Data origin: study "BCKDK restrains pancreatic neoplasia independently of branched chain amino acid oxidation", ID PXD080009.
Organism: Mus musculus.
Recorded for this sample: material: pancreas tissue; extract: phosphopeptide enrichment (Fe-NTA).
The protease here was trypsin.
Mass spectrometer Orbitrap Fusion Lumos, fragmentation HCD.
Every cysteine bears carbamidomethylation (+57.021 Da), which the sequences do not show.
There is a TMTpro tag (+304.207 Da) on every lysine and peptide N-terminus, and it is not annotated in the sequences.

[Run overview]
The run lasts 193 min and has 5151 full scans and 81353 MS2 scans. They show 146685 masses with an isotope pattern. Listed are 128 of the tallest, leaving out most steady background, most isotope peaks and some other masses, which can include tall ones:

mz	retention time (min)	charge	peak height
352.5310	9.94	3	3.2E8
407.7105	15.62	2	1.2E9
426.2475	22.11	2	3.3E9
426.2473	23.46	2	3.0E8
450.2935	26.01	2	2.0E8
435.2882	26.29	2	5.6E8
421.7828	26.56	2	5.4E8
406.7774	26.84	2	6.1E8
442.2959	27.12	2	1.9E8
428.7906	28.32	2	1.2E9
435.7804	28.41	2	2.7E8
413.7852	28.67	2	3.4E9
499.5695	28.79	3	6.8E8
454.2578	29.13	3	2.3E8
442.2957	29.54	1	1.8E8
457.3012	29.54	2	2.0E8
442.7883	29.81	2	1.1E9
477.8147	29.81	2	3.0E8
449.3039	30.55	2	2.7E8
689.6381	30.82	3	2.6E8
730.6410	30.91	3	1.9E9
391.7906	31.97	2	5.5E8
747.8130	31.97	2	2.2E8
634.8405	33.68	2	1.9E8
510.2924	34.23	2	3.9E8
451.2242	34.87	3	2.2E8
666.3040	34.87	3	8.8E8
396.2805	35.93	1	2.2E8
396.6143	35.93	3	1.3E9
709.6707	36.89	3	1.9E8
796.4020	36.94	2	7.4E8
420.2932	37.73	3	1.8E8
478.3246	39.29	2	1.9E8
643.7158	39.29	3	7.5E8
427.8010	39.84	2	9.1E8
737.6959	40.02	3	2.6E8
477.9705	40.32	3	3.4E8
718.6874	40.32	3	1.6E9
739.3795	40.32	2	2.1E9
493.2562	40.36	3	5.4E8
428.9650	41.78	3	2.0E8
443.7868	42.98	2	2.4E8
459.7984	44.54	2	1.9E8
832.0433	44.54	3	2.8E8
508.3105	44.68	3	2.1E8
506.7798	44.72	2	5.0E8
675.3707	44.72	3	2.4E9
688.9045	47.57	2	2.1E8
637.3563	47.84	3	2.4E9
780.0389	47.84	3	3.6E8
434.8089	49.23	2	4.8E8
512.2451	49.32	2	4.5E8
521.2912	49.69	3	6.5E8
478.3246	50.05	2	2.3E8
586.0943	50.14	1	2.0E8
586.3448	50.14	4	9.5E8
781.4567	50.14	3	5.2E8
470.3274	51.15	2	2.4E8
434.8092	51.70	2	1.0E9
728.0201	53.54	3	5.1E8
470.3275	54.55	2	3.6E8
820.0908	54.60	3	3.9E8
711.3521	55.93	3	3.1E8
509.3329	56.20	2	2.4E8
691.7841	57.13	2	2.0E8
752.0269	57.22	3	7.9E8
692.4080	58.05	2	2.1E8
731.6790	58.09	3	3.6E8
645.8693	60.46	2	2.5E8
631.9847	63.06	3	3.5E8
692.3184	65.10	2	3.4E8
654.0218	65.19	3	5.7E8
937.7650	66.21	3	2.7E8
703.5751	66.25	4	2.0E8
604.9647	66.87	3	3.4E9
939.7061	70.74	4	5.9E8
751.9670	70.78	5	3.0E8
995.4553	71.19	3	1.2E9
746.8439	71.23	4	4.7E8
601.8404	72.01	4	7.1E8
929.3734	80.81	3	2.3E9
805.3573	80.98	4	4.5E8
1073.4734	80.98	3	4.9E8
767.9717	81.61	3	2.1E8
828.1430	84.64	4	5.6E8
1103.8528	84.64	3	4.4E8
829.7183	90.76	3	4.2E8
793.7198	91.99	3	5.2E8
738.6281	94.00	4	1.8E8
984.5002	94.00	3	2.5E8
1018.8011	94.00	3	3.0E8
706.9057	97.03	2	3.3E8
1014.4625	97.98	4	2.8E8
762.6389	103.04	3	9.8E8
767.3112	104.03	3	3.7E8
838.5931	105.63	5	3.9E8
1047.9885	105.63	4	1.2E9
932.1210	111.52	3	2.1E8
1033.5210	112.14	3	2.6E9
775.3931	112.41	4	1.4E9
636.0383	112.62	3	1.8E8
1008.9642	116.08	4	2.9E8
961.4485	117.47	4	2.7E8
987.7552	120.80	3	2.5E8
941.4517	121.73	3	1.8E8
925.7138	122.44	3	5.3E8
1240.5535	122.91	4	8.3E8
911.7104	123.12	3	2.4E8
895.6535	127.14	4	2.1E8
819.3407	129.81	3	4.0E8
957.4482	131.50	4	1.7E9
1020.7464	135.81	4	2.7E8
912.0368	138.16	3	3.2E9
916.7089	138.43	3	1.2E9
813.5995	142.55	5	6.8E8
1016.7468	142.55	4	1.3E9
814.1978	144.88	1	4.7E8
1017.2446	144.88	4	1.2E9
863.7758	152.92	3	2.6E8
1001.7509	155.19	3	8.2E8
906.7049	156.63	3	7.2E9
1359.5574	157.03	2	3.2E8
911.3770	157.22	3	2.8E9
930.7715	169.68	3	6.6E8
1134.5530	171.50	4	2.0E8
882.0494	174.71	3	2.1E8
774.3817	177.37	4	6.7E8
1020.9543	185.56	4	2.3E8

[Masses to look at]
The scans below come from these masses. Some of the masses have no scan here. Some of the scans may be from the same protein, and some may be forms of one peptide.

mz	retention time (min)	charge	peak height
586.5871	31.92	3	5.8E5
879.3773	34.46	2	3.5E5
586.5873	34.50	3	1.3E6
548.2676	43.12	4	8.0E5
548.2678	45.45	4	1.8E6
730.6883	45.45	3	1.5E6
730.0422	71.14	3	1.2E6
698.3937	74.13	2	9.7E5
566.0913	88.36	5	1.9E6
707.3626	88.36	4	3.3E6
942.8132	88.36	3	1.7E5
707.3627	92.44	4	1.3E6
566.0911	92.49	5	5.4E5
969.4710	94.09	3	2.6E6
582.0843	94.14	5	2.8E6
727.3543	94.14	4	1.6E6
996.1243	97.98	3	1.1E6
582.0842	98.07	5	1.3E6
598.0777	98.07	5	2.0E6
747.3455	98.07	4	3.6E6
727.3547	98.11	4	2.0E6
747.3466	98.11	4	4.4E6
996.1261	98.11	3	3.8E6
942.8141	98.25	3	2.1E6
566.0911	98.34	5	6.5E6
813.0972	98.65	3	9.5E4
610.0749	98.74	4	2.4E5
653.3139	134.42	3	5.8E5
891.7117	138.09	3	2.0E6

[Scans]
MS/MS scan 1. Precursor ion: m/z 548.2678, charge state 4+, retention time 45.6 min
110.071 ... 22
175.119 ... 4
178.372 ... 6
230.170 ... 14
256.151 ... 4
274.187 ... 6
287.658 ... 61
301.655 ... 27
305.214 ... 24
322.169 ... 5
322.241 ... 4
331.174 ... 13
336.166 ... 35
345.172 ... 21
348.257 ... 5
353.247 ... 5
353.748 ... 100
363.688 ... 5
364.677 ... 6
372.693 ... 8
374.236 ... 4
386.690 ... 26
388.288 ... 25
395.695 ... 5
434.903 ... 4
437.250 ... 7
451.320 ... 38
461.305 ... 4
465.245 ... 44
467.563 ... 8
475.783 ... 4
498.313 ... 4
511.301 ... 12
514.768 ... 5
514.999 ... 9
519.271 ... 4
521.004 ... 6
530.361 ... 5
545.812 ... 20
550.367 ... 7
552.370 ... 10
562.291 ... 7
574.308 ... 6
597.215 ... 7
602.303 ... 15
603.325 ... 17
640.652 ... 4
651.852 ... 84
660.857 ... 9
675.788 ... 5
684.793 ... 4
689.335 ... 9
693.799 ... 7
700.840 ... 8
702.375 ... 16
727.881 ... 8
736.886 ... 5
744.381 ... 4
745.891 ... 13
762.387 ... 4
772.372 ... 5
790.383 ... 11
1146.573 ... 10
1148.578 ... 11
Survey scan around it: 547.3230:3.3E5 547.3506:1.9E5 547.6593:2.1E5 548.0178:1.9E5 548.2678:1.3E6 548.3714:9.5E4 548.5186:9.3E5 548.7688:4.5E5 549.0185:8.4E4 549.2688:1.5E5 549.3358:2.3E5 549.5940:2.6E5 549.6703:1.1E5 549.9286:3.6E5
Annotation: 451.320 is y1, 353.748 is y3²⁺, 475.783 is y5²⁺, 511.301 is y6²⁺, 700.840 is y9²⁺, 467.563 is y9³⁺, 465.245 is b1, 602.303 is b2, 301.655 is b2²⁺, 689.335 is b3, 345.172 is b3²⁺, 790.383 is b4, 395.695 is b4²⁺, 545.812 is y7-H3PO4²⁺, 603.325 is y8-H3PO4²⁺, 651.852 is y9-H3PO4²⁺, 702.375 is y10-H3PO4²⁺, 745.891 is y11-H3PO4²⁺, 336.166 is b3-H2O²⁺, 772.372 is b4-H2O, 386.690 is b4-H2O²⁺, 693.799 is b10-H3PO4²⁺, 437.250 is a1, 574.308 is a2, 762.387 is a4, 110.071 is H immonium, 305.214 is whole tag
Possible sequences: {"CHSTPDS[+79.9663]AEDVRK": 0.99}

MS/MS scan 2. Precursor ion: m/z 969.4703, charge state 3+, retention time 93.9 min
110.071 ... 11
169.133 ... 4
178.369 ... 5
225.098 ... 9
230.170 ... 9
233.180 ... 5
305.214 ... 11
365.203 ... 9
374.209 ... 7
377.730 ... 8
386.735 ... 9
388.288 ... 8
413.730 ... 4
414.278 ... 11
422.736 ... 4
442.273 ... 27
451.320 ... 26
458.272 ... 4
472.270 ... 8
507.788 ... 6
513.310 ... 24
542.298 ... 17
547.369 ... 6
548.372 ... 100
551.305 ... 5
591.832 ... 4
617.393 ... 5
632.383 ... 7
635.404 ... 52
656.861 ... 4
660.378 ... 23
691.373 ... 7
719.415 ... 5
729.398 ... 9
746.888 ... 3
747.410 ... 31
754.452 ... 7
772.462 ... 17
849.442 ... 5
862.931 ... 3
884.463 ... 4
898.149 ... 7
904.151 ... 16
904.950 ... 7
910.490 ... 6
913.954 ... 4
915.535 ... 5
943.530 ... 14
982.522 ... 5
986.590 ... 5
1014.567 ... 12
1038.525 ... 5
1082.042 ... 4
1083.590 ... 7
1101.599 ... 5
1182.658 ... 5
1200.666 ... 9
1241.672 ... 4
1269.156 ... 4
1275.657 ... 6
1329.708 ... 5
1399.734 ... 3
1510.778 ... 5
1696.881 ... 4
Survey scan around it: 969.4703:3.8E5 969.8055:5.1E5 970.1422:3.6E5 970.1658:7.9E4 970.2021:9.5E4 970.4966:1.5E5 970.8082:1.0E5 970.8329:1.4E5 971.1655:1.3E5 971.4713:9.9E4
Annotation: 451.320 is y1, 548.372 is y2, 635.404 is y3, 772.462 is y4, 386.735 is y4²⁺, 986.590 is y6, 442.273 is b1, 513.310 is b2, 660.378 is b3, 747.410 is b4, 374.209 is b4²⁺, 422.736 is b5²⁺, 943.530 is b6, 472.270 is b6²⁺, 1014.567 is b7, 507.788 is b7²⁺, 1101.599 is b8, 551.305 is b8²⁺, 1200.666 is b9, 1329.708 is b10, 617.393 is y3-H2O, 754.452 is y4-H2O, 377.730 is y4-H2O²⁺, 1241.672 is y9-H3PO4, 656.861 is y10-H3PO4²⁺, 729.398 is b4-H2O, 365.203 is b4-H2O²⁺, 413.730 is b5-H2O²⁺, 1083.590 is b8-H2O, 542.298 is b8-H2O²⁺, 1182.658 is b9-H2O, 591.832 is b9-H2O²⁺, 414.278 is a1, 632.383 is a3, 719.415 is a4, 915.535 is a6, 225.098 is HS internal, 110.071 is H immonium, 305.214 is whole tag
Possible sequences: {"HAFSPVASVES[+79.9663]AS[+79.9663]GETLHSPK": 0.95}

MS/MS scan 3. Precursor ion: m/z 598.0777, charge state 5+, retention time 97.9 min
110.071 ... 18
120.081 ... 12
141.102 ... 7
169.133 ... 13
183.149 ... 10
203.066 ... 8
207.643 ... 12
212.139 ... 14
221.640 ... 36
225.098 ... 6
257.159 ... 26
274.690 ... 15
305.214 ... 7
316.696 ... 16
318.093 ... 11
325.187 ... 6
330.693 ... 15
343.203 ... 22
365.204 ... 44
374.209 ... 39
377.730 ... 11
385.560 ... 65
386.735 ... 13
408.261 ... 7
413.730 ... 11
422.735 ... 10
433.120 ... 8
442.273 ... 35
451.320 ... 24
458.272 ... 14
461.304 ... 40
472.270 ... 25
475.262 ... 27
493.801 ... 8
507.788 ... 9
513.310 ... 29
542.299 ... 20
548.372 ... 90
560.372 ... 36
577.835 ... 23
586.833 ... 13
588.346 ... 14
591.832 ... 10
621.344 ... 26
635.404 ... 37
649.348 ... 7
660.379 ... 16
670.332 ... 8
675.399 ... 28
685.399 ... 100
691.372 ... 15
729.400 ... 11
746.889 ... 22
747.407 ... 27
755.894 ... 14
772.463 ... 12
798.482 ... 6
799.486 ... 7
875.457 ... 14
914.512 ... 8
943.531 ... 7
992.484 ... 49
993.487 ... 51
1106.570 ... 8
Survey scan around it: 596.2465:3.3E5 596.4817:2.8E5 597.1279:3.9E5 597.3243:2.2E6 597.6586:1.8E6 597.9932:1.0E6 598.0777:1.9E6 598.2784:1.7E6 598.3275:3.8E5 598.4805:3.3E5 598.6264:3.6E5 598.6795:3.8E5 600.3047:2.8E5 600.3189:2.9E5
Relative to scan 2, this peptide measures about 79.96 Da heavier. Recurring here: scan 2's b6, b6²⁺, b7²⁺, y1, y2, y3, y4 and y4²⁺.
Annotation: 451.320 is y1, 548.372 is y2, 274.690 is y2²⁺, 635.404 is y3, 772.463 is y4, 386.735 is y4²⁺, 493.801 is y6²⁺, 586.833 is y8²⁺, 670.332 is y9²⁺, 442.273 is b1, 221.640 is b1²⁺, 513.310 is b2, 257.159 is b2²⁺, 660.379 is b3, 330.693 is b3²⁺, 747.407 is b4, 374.209 is b4²⁺, 422.735 is b5²⁺, 943.531 is b6, 472.270 is b6²⁺, 507.788 is b7²⁺, 377.730 is y4-H2O²⁺, 621.344 is y9-H3PO4²⁺, 729.400 is b4-H2O, 365.204 is b4-H2O²⁺, 413.730 is b5-H2O²⁺, 542.299 is b8-H3PO4²⁺, 591.832 is b9-H3PO4²⁺, 225.098 is HS internal, 110.071 is H immonium, 120.081 is F immonium, 305.214 is whole tag
Possible sequences: {"HAFSPVAS[+79.9663]VES[+79.9663]AS[+79.9663]GETLHSPK": 0.95}

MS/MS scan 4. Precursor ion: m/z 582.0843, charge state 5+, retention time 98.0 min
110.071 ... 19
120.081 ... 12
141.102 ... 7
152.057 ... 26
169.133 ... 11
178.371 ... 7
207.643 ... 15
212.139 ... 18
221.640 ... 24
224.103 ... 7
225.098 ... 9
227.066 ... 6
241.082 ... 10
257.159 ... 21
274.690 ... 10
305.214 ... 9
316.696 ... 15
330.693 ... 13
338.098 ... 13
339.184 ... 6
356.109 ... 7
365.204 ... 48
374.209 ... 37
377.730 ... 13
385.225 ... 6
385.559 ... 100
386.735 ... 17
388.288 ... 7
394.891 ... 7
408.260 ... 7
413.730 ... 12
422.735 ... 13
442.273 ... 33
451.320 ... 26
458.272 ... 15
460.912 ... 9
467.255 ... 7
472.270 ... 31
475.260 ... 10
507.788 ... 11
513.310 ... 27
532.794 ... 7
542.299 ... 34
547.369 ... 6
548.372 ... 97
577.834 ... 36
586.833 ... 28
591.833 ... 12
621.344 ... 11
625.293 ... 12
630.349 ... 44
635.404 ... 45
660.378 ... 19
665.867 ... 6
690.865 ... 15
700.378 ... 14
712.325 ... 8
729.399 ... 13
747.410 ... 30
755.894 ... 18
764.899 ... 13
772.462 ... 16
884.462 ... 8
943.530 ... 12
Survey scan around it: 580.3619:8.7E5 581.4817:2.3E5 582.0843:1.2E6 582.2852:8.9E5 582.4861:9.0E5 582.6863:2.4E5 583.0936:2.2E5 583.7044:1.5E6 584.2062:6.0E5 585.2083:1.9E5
Same neutral mass as scan 2, at another charge, but 4 min later. A modification may sit on another residue here, which would move the fragments between the two sites. The peaks in common include scan 2's b6, b6²⁺, b7²⁺, y1, y2, y3, y4 and y4²⁺.
Annotation: 451.320 is y1, 548.372 is y2, 274.690 is y2²⁺, 635.404 is y3, 772.462 is y4, 386.735 is y4²⁺, 586.833 is y8²⁺, 630.349 is y9²⁺, 665.867 is y10²⁺, 442.273 is b1, 221.640 is b1²⁺, 513.310 is b2, 257.159 is b2²⁺, 660.378 is b3, 330.693 is b3²⁺, 747.410 is b4, 374.209 is b4²⁺, 422.735 is b5²⁺, 943.530 is b6, 472.270 is b6²⁺, 507.788 is b7²⁺, 377.730 is y4-H2O²⁺, 577.834 is y8-H2O²⁺, 621.344 is y9-H2O²⁺, 700.378 is y11-H3PO4²⁺, 764.899 is y12-H3PO4²⁺, 729.399 is b4-H2O, 365.204 is b4-H2O²⁺, 413.730 is b5-H2O²⁺, 542.299 is b8-H3PO4²⁺, 591.833 is b9-H3PO4²⁺, 225.098 is HS internal, 110.071 is H immonium, 120.081 is F immonium, 305.214 is whole tag
Possible sequences: {"HAFSPVAS[+79.9663]VES[+79.9663]ASGETLHSPK": 0.80, "HAFSPVAS[+79.9663]VESAS[+79.9663]GETLHSPK": 0.15}

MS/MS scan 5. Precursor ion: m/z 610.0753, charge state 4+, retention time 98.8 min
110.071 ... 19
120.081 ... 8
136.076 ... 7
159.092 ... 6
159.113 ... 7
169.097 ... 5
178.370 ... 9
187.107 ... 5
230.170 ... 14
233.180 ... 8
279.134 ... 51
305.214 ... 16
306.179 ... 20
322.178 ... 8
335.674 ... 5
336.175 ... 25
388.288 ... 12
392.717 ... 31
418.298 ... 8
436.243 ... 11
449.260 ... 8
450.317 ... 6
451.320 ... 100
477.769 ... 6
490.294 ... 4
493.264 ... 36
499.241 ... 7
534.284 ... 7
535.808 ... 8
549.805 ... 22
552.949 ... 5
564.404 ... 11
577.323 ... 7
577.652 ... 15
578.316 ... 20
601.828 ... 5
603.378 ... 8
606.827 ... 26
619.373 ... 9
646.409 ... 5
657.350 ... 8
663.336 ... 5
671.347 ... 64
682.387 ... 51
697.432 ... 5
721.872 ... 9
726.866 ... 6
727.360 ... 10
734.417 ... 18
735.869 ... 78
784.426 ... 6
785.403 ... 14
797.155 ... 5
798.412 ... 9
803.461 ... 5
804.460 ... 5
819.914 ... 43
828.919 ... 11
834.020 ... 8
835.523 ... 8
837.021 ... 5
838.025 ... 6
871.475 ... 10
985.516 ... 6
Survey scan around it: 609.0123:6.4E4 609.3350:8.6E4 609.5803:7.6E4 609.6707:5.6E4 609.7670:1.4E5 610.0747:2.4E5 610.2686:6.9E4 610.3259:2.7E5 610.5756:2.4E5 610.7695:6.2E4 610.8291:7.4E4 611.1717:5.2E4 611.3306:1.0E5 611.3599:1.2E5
Annotation: 451.320 is y1, 306.179 is y2²⁺, 682.387 is y3, 490.294 is b2, 603.378 is b3, 734.417 is b4, 871.475 is b5, 436.243 is b5²⁺, 985.516 is b6, 493.264 is b6²⁺, 549.805 is b7²⁺, 578.316 is b8²⁺, 606.827 is b9²⁺, 671.347 is b10²⁺, 735.869 is b11²⁺, 785.403 is b12²⁺, 828.919 is b13²⁺, 726.866 is b11-H2O²⁺, 727.360 is b11-NH3²⁺, 819.914 is b13-H2O²⁺, 159.113 is VS-CO internal, 169.097 is VS-H2O internal, 187.107 is VS internal, 110.071 is H immonium, 305.214 is whole tag
Possible sequences: {"ANLMHNLGGEEVSVACK": 0.99}

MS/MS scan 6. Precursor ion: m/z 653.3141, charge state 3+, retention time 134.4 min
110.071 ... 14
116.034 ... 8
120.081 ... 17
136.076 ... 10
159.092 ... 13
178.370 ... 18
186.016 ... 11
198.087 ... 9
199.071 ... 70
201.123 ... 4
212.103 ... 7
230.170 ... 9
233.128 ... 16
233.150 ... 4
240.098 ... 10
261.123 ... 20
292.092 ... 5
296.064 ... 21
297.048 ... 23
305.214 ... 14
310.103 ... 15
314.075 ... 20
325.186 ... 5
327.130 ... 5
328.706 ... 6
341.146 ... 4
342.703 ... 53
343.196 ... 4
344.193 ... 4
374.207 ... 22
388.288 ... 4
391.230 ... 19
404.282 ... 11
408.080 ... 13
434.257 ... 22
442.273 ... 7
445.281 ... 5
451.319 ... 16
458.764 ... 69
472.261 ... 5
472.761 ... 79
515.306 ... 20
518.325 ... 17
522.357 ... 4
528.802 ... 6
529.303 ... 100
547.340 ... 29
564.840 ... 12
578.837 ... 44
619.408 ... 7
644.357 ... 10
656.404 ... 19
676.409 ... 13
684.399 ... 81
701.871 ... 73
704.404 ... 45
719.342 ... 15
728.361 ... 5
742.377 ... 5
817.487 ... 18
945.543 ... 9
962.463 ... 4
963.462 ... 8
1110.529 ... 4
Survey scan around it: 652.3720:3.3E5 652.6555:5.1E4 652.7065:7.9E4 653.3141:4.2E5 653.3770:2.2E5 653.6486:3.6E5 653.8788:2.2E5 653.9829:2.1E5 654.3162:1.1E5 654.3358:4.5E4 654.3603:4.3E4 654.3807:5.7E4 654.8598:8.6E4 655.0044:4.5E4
Annotation: 186.016 is y1, 314.075 is y2, 434.257 is b1, 547.340 is b2, 684.399 is b3, 342.703 is b3²⁺, 391.230 is b4²⁺, 472.761 is b5²⁺, 529.303 is b6²⁺, 578.837 is b7²⁺, 644.357 is b8²⁺, 701.871 is b9²⁺, 296.064 is y2-H2O, 297.048 is y2-NH3, 656.404 is a3, 233.128 is PY-CO internal, 261.123 is PY internal, 374.207 is PYL internal, 719.342 is PYLVMD internal, 110.071 is H immonium, 136.076 is Y immonium, 305.214 is whole tag
Possible sequences: {"EIHPYLVMDLEQS[+79.9663]": 0.99}

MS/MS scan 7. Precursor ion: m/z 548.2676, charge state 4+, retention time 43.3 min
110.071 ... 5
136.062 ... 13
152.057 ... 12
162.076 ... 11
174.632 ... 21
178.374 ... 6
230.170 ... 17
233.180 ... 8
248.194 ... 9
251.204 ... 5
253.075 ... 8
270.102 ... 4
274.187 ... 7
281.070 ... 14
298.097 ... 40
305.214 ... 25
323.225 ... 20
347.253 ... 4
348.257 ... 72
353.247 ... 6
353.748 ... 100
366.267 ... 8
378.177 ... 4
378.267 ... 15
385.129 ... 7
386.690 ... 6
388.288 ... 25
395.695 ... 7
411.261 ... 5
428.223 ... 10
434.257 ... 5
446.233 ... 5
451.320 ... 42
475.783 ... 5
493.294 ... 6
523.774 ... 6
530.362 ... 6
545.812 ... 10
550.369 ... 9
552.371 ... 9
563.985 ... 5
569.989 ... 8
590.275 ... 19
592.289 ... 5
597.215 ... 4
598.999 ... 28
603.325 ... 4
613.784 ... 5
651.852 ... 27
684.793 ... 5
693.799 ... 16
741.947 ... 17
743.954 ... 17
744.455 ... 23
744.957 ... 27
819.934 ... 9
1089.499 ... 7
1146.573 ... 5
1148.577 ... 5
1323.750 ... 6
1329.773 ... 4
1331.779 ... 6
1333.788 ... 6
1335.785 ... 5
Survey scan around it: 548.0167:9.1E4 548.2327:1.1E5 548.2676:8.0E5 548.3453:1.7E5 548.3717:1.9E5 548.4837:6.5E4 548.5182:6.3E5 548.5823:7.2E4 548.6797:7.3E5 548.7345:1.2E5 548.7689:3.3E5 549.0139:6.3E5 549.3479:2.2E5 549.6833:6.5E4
Same precursor as scan 1, but 2 min earlier. Shared peaks include scan 1's b4²⁺, y1, y3²⁺ and y5²⁺.
Annotation: 451.320 is y1, 353.748 is y3²⁺, 411.261 is y4²⁺, 475.783 is y5²⁺, 395.695 is b4²⁺, 545.812 is y7-H3PO4²⁺, 603.325 is y8-H3PO4²⁺, 651.852 is y9-H3PO4²⁺, 386.690 is b4-H2O²⁺, 693.799 is b10-H3PO4²⁺, 523.774 is p-H3PO4⁴⁺, 110.071 is H immonium, 305.214 is whole tag
Possible sequences: {"CHSTPDS[+79.9663]AEDVRK": 0.98}

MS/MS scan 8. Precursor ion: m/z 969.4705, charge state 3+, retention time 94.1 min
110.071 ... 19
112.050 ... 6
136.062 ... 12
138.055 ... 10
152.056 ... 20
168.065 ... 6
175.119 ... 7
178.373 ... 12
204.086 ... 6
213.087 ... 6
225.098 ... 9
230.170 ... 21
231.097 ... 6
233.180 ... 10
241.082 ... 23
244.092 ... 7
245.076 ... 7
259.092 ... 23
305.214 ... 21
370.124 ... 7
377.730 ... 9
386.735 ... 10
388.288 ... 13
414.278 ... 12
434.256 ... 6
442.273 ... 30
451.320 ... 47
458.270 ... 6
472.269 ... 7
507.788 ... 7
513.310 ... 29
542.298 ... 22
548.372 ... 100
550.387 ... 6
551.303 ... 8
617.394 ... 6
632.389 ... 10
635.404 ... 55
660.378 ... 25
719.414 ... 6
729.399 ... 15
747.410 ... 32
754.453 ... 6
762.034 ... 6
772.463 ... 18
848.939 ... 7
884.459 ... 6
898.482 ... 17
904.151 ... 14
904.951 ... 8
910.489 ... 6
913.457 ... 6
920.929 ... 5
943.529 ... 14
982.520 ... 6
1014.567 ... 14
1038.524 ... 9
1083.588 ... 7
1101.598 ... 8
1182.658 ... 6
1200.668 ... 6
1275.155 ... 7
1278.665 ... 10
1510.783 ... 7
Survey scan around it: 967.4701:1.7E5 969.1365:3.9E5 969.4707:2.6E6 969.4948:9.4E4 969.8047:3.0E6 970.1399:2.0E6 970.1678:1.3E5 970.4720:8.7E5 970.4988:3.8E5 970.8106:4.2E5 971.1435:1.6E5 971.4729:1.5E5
Annotation: 451.320 is y1, 548.372 is y2, 635.404 is y3, 772.463 is y4, 386.735 is y4²⁺, 442.273 is b1, 513.310 is b2, 660.378 is b3, 747.410 is b4, 943.529 is b6, 472.269 is b6²⁺, 1014.567 is b7, 507.788 is b7²⁺, 1101.598 is b8, 551.303 is b8²⁺, 1200.668 is b9, 617.394 is y3-H2O, 754.453 is y4-H2O, 377.730 is y4-H2O²⁺, 729.399 is b4-H2O, 1083.588 is b8-H2O, 542.298 is b8-H2O²⁺, 1182.658 is b9-H2O, 414.278 is a1, 632.389 is a3, 719.414 is a4, 213.087 is ET-H2O internal, 225.098 is HS internal, 231.097 is ET internal, 110.071 is H immonium, 305.214 is whole tag
Possible sequences: {"HAFSPVASVES[+79.9663]AS[+79.9663]GETLHSPK": 0.35, "HAFSPVASVESAS[+79.9663]GET[+79.9663]LHSPK": 0.30, "HAFSPVASVES[+79.9663]ASGET[+79.9663]LHSPK": 0.30}

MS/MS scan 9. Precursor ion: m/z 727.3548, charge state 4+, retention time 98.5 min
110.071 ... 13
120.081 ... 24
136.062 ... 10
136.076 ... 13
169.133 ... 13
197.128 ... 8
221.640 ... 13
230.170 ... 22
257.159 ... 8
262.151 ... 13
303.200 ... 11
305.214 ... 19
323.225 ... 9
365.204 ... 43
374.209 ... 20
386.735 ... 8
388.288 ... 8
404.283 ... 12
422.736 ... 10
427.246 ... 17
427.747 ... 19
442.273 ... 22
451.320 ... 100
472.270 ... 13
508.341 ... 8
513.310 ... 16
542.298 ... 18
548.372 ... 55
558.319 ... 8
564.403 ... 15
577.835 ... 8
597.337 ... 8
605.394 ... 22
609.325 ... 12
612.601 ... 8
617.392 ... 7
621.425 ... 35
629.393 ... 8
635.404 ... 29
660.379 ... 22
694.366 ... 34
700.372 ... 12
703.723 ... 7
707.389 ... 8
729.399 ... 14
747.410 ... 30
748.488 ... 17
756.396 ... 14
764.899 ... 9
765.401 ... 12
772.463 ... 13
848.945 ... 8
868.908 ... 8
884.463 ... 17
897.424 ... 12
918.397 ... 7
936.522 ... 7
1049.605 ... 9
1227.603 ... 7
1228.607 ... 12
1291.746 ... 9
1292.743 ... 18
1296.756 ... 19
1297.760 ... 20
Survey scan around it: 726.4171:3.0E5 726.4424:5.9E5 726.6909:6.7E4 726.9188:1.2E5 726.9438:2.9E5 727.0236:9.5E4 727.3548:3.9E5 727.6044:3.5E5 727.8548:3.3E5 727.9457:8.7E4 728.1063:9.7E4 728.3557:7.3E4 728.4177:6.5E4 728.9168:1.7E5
Annotation: 451.320 is y1, 548.372 is y2, 635.404 is y3, 772.463 is y4, 386.735 is y4²⁺, 558.319 is y7²⁺, 442.273 is b1, 221.640 is b1²⁺, 513.310 is b2, 257.159 is b2²⁺, 660.379 is b3, 747.410 is b4, 374.209 is b4²⁺, 422.736 is b5²⁺, 472.270 is b6²⁺, 617.392 is y3-H2O, 700.372 is y11-H3PO4²⁺, 764.899 is y12-H3PO4²⁺, 729.399 is b4-H2O, 365.204 is b4-H2O²⁺, 542.298 is b8-H3PO4²⁺, 169.133 is PV-CO internal, 197.128 is PV internal, 110.071 is H immonium, 120.081 is F immonium, 305.214 is whole tag, 765.401 is y12-H3PO4²⁺ isotope
Possible sequences: {"HAFSPVAS[+79.9663]VES[+79.9663]ASGETLHSPK": 0.50, "HAFSPVAS[+79.9663]VESAS[+79.9663]GETLHSPK": 0.35, "HAFSPVAS[+79.9663]VESASGET[+79.9663]LHSPK": 0.15}

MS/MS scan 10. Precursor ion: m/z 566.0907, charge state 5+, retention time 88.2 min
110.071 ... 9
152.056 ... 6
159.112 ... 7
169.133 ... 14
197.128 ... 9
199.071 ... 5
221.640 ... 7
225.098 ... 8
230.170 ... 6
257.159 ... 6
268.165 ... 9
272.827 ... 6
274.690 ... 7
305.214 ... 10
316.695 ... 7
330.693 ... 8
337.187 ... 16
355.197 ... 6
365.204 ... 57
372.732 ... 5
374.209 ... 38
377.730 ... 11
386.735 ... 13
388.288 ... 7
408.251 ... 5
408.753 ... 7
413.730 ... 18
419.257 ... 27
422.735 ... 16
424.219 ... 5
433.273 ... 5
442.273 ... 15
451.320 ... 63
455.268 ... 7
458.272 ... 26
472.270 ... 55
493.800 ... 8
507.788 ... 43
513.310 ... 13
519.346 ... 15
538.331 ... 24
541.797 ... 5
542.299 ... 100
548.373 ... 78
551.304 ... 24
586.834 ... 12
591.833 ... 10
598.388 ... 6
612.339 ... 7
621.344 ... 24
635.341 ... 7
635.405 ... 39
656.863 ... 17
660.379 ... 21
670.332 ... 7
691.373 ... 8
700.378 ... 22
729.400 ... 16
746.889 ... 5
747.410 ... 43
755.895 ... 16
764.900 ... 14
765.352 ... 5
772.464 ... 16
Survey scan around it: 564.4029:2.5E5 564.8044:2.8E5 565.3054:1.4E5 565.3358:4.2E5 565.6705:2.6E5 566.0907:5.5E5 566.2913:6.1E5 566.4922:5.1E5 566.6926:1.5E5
Relative to scan 2, this peptide measures about 79.97 Da lighter. Recurring here: that scan's b6²⁺, b7²⁺, b8²⁺, y1, y2, y3, y4 and y4²⁺.
Annotation: 451.320 is y1, 548.373 is y2, 274.690 is y2²⁺, 635.405 is y3, 772.464 is y4, 386.735 is y4²⁺, 493.800 is y6²⁺, 586.834 is y8²⁺, 670.332 is y9²⁺, 442.273 is b1, 221.640 is b1²⁺, 513.310 is b2, 257.159 is b2²⁺, 660.379 is b3, 330.693 is b3²⁺, 747.410 is b4, 374.209 is b4²⁺, 422.735 is b5²⁺, 472.270 is b6²⁺, 507.788 is b7²⁺, 551.304 is b8²⁺, 377.730 is y4-H2O²⁺, 621.344 is y9-H3PO4²⁺, 656.863 is y10-H3PO4²⁺, 700.378 is y11-H3PO4²⁺, 764.900 is y12-H3PO4²⁺, 729.400 is b4-H2O, 365.204 is b4-H2O²⁺, 413.730 is b5-H2O²⁺, 542.299 is b8-H2O²⁺, 591.833 is b9-H2O²⁺, 169.133 is PV-CO internal, 197.128 is PV internal, 225.098 is HS internal, 268.165 is PVA internal, 355.197 is SPVA internal, 110.071 is H immonium, 305.214 is whole tag
Possible sequences: {"HAFSPVASVESAS[+79.9663]GETLHSPK": 0.95}

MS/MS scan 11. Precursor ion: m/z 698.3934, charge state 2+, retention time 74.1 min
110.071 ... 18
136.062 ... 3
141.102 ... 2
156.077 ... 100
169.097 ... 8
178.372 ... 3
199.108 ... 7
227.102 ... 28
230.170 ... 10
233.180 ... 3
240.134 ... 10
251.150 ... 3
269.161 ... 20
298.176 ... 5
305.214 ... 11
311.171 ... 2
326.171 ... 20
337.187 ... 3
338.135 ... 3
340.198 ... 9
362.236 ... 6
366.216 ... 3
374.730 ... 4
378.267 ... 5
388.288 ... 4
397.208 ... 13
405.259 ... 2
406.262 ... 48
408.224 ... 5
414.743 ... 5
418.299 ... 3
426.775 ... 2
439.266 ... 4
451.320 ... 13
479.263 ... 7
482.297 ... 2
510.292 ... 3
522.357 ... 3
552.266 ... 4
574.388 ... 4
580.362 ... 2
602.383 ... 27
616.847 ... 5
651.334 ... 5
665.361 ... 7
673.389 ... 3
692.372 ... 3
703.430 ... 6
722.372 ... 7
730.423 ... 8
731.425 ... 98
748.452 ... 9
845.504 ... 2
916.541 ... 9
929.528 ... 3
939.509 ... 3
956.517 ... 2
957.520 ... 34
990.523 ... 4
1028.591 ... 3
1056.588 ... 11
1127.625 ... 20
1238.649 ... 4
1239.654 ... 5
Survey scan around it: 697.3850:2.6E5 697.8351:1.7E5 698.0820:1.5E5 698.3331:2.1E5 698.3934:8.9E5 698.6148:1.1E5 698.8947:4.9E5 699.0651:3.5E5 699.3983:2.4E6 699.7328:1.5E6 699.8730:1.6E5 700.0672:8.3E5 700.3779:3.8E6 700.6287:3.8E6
Annotation: 156.077 is y1, 269.161 is y2, 340.198 is y3, 439.266 is y4, 665.361 is y6, 990.523 is y9, 406.262 is b1, 602.383 is b3, 731.425 is b4, 957.520 is b6, 1056.588 is b7, 1127.625 is b8, 251.150 is y2-H2O, 939.509 is b6-H2O, 378.267 is a1, 574.388 is a3, 703.430 is a4, 929.528 is a6, 1028.591 is a7, 199.108 is EP-CO internal, 227.102 is EP internal, 326.171 is PVE internal, 397.208 is PEVA internal, 510.292 is PEVAI internal, 552.266 is PVEPE internal, 651.334 is PVEPEV internal, 110.071 is H immonium, 305.214 is whole tag
Possible sequences: {"TPVEPEVAIH": 0.99}

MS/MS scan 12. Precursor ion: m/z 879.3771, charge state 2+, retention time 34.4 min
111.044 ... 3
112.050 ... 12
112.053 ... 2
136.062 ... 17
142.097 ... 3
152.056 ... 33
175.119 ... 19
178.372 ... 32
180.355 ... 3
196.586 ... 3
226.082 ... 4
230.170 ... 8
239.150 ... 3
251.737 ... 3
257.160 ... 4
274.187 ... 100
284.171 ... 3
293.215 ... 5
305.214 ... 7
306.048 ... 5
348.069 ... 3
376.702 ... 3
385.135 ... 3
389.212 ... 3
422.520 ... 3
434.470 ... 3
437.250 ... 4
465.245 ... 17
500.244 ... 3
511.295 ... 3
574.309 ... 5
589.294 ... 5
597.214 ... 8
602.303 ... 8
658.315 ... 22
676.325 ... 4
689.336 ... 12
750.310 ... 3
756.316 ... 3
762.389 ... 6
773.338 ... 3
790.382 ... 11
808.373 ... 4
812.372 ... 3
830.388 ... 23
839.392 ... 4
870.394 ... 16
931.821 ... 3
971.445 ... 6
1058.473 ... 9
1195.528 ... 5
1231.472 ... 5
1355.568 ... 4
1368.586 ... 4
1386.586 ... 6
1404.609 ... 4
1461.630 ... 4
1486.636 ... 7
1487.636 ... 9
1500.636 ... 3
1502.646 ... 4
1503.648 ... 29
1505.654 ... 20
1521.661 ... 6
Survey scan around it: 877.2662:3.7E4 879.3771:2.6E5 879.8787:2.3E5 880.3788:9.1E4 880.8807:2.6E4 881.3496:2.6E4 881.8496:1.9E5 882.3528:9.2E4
Against scan 1, the neutral mass is about 432.30 Da lighter. Recurring here: scan 1's b1, b2, b3 and b4.
Annotation: 175.119 is y1, 274.187 is y2, 389.212 is y3, 589.294 is y5, 465.245 is b1, 602.303 is b2, 689.336 is b3, 790.382 is b4, 257.160 is y2-NH3, 500.244 is y4-H2O, 658.315 is y6-H3PO4, 773.338 is y7-H3PO4, 870.394 is y8-H3PO4, 971.445 is y9-H3PO4, 1058.473 is y10-H3PO4, 1195.528 is y11-H3PO4, 1386.586 is b10-H3PO4, 437.250 is a1, 574.309 is a2, 762.389 is a4, 830.388 is p-H3PO4²⁺, 305.214 is whole tag
Possible sequences: {"CHSTPDS[+79.9663]AEDVR": 0.99}

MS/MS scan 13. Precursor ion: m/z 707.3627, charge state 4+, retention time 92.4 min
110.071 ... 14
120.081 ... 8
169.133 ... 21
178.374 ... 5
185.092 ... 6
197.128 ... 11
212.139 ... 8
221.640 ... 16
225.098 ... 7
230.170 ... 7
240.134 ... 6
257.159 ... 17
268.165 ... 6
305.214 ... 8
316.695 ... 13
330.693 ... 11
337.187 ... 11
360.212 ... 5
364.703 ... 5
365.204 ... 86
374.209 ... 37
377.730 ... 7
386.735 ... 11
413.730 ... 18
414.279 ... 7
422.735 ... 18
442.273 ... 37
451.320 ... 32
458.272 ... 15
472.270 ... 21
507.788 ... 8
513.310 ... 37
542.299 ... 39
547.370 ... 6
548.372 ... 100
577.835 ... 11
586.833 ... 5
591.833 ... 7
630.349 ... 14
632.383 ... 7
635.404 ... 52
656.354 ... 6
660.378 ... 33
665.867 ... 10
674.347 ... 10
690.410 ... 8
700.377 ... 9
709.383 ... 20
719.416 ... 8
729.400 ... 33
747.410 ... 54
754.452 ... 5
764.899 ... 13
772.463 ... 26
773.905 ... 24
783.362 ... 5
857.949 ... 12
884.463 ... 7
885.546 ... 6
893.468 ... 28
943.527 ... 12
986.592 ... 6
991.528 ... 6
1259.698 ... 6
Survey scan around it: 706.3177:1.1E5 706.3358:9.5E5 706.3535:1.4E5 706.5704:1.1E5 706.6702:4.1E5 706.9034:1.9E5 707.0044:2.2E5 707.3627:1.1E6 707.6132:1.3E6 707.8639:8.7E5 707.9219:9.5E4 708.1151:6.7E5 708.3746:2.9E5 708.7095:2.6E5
The same neutral mass as scan 10, at another charge, but 4 min later. A modification may sit on another residue here, which would move the fragments between the two sites. Recurring here: scan 10's b6²⁺, b7²⁺, y1, y2, y3, y4, y4²⁺ and y8²⁺.
Annotation: 451.320 is y1, 548.372 is y2, 635.404 is y3, 772.463 is y4, 386.735 is y4²⁺, 885.546 is y5, 986.592 is y6, 586.833 is y8²⁺, 1259.698 is y9, 630.349 is y9²⁺, 665.867 is y10²⁺, 709.383 is y11²⁺, 773.905 is y12²⁺, 442.273 is b1, 221.640 is b1²⁺, 513.310 is b2, 257.159 is b2²⁺, 660.378 is b3, 330.693 is b3²⁺, 747.410 is b4, 374.209 is b4²⁺, 422.735 is b5²⁺, 943.527 is b6, 472.270 is b6²⁺, 507.788 is b7²⁺, 754.452 is y4-H2O, 377.730 is y4-H2O²⁺, 700.377 is y11-H2O²⁺, 764.899 is y12-H2O²⁺, 857.949 is y14-H3PO4²⁺, 893.468 is y15-H3PO4²⁺, 991.528 is y17-H3PO4²⁺, 729.400 is b4-H2O, 365.204 is b4-H2O²⁺, 413.730 is b5-H2O²⁺, 542.299 is b8-H3PO4²⁺, 591.833 is b9-H3PO4²⁺, 656.354 is b10-H3PO4²⁺, 414.279 is a1, 632.383 is a3, 719.416 is a4, 169.133 is PV-CO internal, 185.092 is SP internal, 197.128 is PV internal, 225.098 is HS internal, 268.165 is PVA internal, 110.071 is H immonium, 120.081 is F immonium, 305.214 is whole tag
Possible sequences: {"HAFSPVAS[+79.9663]VESASGETLHSPK": 0.99}

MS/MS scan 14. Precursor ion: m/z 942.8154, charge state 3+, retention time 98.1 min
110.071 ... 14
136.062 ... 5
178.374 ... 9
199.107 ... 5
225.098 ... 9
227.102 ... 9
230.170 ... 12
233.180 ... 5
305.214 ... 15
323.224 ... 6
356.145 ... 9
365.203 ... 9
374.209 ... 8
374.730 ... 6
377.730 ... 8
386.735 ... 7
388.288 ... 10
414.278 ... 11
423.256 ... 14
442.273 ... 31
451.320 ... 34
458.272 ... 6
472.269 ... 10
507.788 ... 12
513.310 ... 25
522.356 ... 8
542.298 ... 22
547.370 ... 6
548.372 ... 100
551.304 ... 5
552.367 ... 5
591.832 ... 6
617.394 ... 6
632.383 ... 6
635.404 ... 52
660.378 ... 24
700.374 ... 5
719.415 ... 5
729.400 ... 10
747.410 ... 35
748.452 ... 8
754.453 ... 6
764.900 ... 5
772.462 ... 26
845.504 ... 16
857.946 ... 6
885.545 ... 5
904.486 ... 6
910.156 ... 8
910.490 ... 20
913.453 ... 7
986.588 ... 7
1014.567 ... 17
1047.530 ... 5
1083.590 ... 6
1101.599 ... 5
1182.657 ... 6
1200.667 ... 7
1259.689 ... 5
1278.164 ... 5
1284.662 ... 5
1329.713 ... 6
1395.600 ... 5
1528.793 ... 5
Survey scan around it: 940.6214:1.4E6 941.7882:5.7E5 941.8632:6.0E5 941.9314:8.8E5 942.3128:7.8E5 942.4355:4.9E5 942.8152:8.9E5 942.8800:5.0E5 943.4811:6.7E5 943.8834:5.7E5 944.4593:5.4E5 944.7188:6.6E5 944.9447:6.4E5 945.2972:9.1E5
Same neutral mass as scan 13, at another charge, but 6 min later. A modification may sit on another residue here, which would move the fragments between the two sites. Shared peaks include scan 13's y1, y2, y3, y4, y4²⁺, y5, y6 and y9.
Annotation: 451.320 is y1, 548.372 is y2, 635.404 is y3, 772.462 is y4, 386.735 is y4²⁺, 885.545 is y5, 986.588 is y6, 1259.689 is y9, 442.273 is b1, 513.310 is b2, 660.378 is b3, 747.410 is b4, 374.209 is b4²⁺, 472.269 is b6²⁺, 1014.567 is b7, 507.788 is b7²⁺, 1101.599 is b8, 551.304 is b8²⁺, 1200.667 is b9, 1329.713 is b10, 617.394 is y3-H2O, 754.453 is y4-H2O, 377.730 is y4-H2O²⁺, 700.374 is y11-H3PO4²⁺, 1528.793 is y12-H3PO4, 764.900 is y12-H3PO4²⁺, 857.946 is y14-H3PO4²⁺, 729.400 is b4-H2O, 365.203 is b4-H2O²⁺, 1083.590 is b8-H2O, 542.298 is b8-H2O²⁺, 1182.657 is b9-H2O, 591.832 is b9-H2O²⁺, 1047.530 is b18-H3PO4²⁺, 414.278 is a1, 632.383 is a3, 719.415 is a4, 910.156 is p-H3PO4³⁺, 225.098 is HS internal, 110.071 is H immonium, 305.214 is whole tag, 910.490 is p-H3PO4³⁺ isotope
Possible sequences: {"HAFSPVASVES[+79.9663]ASGETLHSPK": 0.95, "HAFSPVASVESAS[+79.9663]GETLHSPK": 0.05}

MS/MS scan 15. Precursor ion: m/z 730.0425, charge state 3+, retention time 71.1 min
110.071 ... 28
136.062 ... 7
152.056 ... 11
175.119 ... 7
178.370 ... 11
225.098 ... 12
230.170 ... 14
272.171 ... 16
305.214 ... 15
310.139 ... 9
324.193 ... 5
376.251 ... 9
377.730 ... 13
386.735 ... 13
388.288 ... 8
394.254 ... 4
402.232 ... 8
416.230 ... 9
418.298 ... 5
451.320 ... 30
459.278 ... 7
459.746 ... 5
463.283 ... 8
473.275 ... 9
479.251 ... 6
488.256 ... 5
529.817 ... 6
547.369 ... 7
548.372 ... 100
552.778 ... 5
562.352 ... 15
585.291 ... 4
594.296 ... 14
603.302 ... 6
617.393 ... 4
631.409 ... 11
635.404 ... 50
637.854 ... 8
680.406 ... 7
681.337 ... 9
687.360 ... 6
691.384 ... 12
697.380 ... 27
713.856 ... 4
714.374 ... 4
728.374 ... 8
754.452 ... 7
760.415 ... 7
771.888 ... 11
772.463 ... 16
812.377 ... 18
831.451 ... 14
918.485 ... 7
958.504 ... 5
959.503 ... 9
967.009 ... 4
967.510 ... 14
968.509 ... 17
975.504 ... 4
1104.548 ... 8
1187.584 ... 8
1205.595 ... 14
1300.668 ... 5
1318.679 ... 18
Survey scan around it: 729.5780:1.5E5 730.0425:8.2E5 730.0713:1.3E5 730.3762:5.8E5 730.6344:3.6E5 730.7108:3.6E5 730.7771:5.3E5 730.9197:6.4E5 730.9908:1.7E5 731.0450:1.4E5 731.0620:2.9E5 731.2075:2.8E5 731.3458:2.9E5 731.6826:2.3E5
Compared with scan 10, this peptide measures about 638.31 Da lighter. The peaks in common include that scan's y1, y2, y3, y4 and y4²⁺.
Annotation: 451.320 is y1, 548.372 is y2, 635.404 is y3, 772.463 is y4, 386.735 is y4²⁺, 376.251 is b1, 463.283 is b2, 562.352 is b3, 617.393 is y3-H2O, 754.452 is y4-H2O, 377.730 is y4-H2O²⁺, 760.415 is b5-H3PO4, 831.451 is b6-H3PO4, 918.485 is b7-H3PO4, 975.504 is b8-H3PO4, 1104.548 is b9-H3PO4, 1205.595 is b10-H3PO4, 1318.679 is b11-H3PO4, 728.374 is b12-H3PO4²⁺, 771.888 is b13-H3PO4²⁺, 697.380 is p-H3PO4³⁺, 225.098 is HS internal, 110.071 is H immonium, 305.214 is whole tag
Possible sequences: {"ASVES[+79.9663]ASGETLHSPK": 0.90, "ASVESAS[+79.9663]GETLHSPK": 0.10}

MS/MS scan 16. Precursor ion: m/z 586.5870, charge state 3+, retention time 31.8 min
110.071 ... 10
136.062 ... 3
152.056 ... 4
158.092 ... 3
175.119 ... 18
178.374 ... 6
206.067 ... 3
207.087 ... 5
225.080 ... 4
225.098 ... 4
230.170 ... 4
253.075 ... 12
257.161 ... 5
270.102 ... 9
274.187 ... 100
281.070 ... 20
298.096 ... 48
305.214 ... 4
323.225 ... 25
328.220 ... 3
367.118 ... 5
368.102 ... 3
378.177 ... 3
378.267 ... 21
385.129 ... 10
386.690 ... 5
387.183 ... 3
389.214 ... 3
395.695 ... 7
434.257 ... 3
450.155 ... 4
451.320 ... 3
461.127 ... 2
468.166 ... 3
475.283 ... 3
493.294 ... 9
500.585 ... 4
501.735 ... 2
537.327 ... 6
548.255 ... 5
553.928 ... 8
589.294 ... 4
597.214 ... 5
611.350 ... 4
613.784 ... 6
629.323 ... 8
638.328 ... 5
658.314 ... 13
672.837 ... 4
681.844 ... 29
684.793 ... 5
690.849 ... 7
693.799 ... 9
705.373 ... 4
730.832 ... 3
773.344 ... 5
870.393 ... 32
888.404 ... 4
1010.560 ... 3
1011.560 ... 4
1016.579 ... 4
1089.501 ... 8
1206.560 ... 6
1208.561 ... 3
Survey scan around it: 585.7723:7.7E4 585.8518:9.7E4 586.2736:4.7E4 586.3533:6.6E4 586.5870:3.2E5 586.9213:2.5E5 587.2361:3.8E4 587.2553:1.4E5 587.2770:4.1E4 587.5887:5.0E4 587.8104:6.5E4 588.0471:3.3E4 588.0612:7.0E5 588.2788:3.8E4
Same neutral mass as scan 12, in a different charge state, but 3 min earlier. Shared peaks include that scan's y1, y2, y3 and y5.
Annotation: 175.119 is y1, 274.187 is y2, 389.214 is y3, 589.294 is y5, 395.695 is b4²⁺, 501.735 is b6²⁺, 158.092 is y1-NH3, 257.161 is y2-NH3, 658.314 is y6-H3PO4, 773.344 is y7-H3PO4, 870.393 is y8-H3PO4, 386.690 is b4-H2O²⁺, 693.799 is b10-H3PO4²⁺, 553.928 is p-H3PO4³⁺, 110.071 is H immonium, 305.214 is whole tag
Possible sequences: {"CHSTPDS[+79.9663]AEDVR": 0.98}

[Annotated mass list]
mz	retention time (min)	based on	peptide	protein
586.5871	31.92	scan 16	CHSTPDS[+79.9663]AEDVR	Ahsg
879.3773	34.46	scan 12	CHSTPDS[+79.9663]AEDVR	Ahsg
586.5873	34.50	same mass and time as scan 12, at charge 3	CHSTPDS[+79.9663]AEDVR	Ahsg
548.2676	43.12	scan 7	CHSTPDS[+79.9663]AEDVRK	Ahsg
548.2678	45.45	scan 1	CHSTPDS[+79.9663]AEDVRK	Ahsg
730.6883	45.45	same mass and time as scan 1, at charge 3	CHSTPDS[+79.9663]AEDVRK	Ahsg
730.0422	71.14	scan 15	ASVES[+79.9663]ASGETLHSPK (site uncertain)	Ahsg
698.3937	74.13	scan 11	TPVEPEVAIH	Rps20
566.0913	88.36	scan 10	HAFSPVASVESAS[+79.9663]GETLHSPK	Ahsg
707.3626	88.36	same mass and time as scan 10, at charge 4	HAFSPVASVESAS[+79.9663]GETLHSPK	Ahsg
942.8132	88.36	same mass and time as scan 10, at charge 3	HAFSPVASVESAS[+79.9663]GETLHSPK	Ahsg
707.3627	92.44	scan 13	HAFSPVAS[+79.9663]VESASGETLHSPK	Ahsg
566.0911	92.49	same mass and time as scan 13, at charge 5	HAFSPVAS[+79.9663]VESASGETLHSPK	Ahsg
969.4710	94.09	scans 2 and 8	HAFSPVASVES[+79.9663]AS[+79.9663]GETLHSPK	Ahsg
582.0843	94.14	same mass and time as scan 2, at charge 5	HAFSPVASVES[+79.9663]AS[+79.9663]GETLHSPK	Ahsg
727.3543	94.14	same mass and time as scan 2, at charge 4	HAFSPVASVES[+79.9663]AS[+79.9663]GETLHSPK	Ahsg
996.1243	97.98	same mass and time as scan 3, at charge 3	HAFSPVAS[+79.9663]VES[+79.9663]AS[+79.9663]GETLHSPK	Ahsg
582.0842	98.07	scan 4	HAFSPVAS[+79.9663]VES[+79.9663]ASGETLHSPK (site uncertain)	Ahsg
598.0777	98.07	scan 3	HAFSPVAS[+79.9663]VES[+79.9663]AS[+79.9663]GETLHSPK	Ahsg
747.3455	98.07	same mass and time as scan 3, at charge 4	HAFSPVAS[+79.9663]VES[+79.9663]AS[+79.9663]GETLHSPK	Ahsg
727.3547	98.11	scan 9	HAFSPVAS[+79.9663]VES[+79.9663]ASGETLHSPK (site uncertain)	Ahsg
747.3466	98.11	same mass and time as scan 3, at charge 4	HAFSPVAS[+79.9663]VES[+79.9663]AS[+79.9663]GETLHSPK	Ahsg
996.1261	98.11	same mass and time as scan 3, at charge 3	HAFSPVAS[+79.9663]VES[+79.9663]AS[+79.9663]GETLHSPK	Ahsg
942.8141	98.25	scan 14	HAFSPVASVES[+79.9663]ASGETLHSPK (site uncertain)	Ahsg
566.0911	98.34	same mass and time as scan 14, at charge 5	HAFSPVASVES[+79.9663]ASGETLHSPK (site uncertain)	Ahsg
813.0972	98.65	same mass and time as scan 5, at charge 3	ANLMHNLGGEEVSVACK	Ahsg
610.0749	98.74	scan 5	ANLMHNLGGEEVSVACK	Ahsg
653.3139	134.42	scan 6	EIHPYLVMDLEQS[+79.9663]	Pycard
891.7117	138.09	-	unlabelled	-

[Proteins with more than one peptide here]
- Scans 1, 2, 3, 4, 5, 7, 8, 9, 10, 12, 13, 14, 15 and 16: 5 peptides of Alpha-2-HS-glycoprotein (Ahsg, P29699). These scans cover residues 132-144, 232-248 and 302-322 of its 345 residues.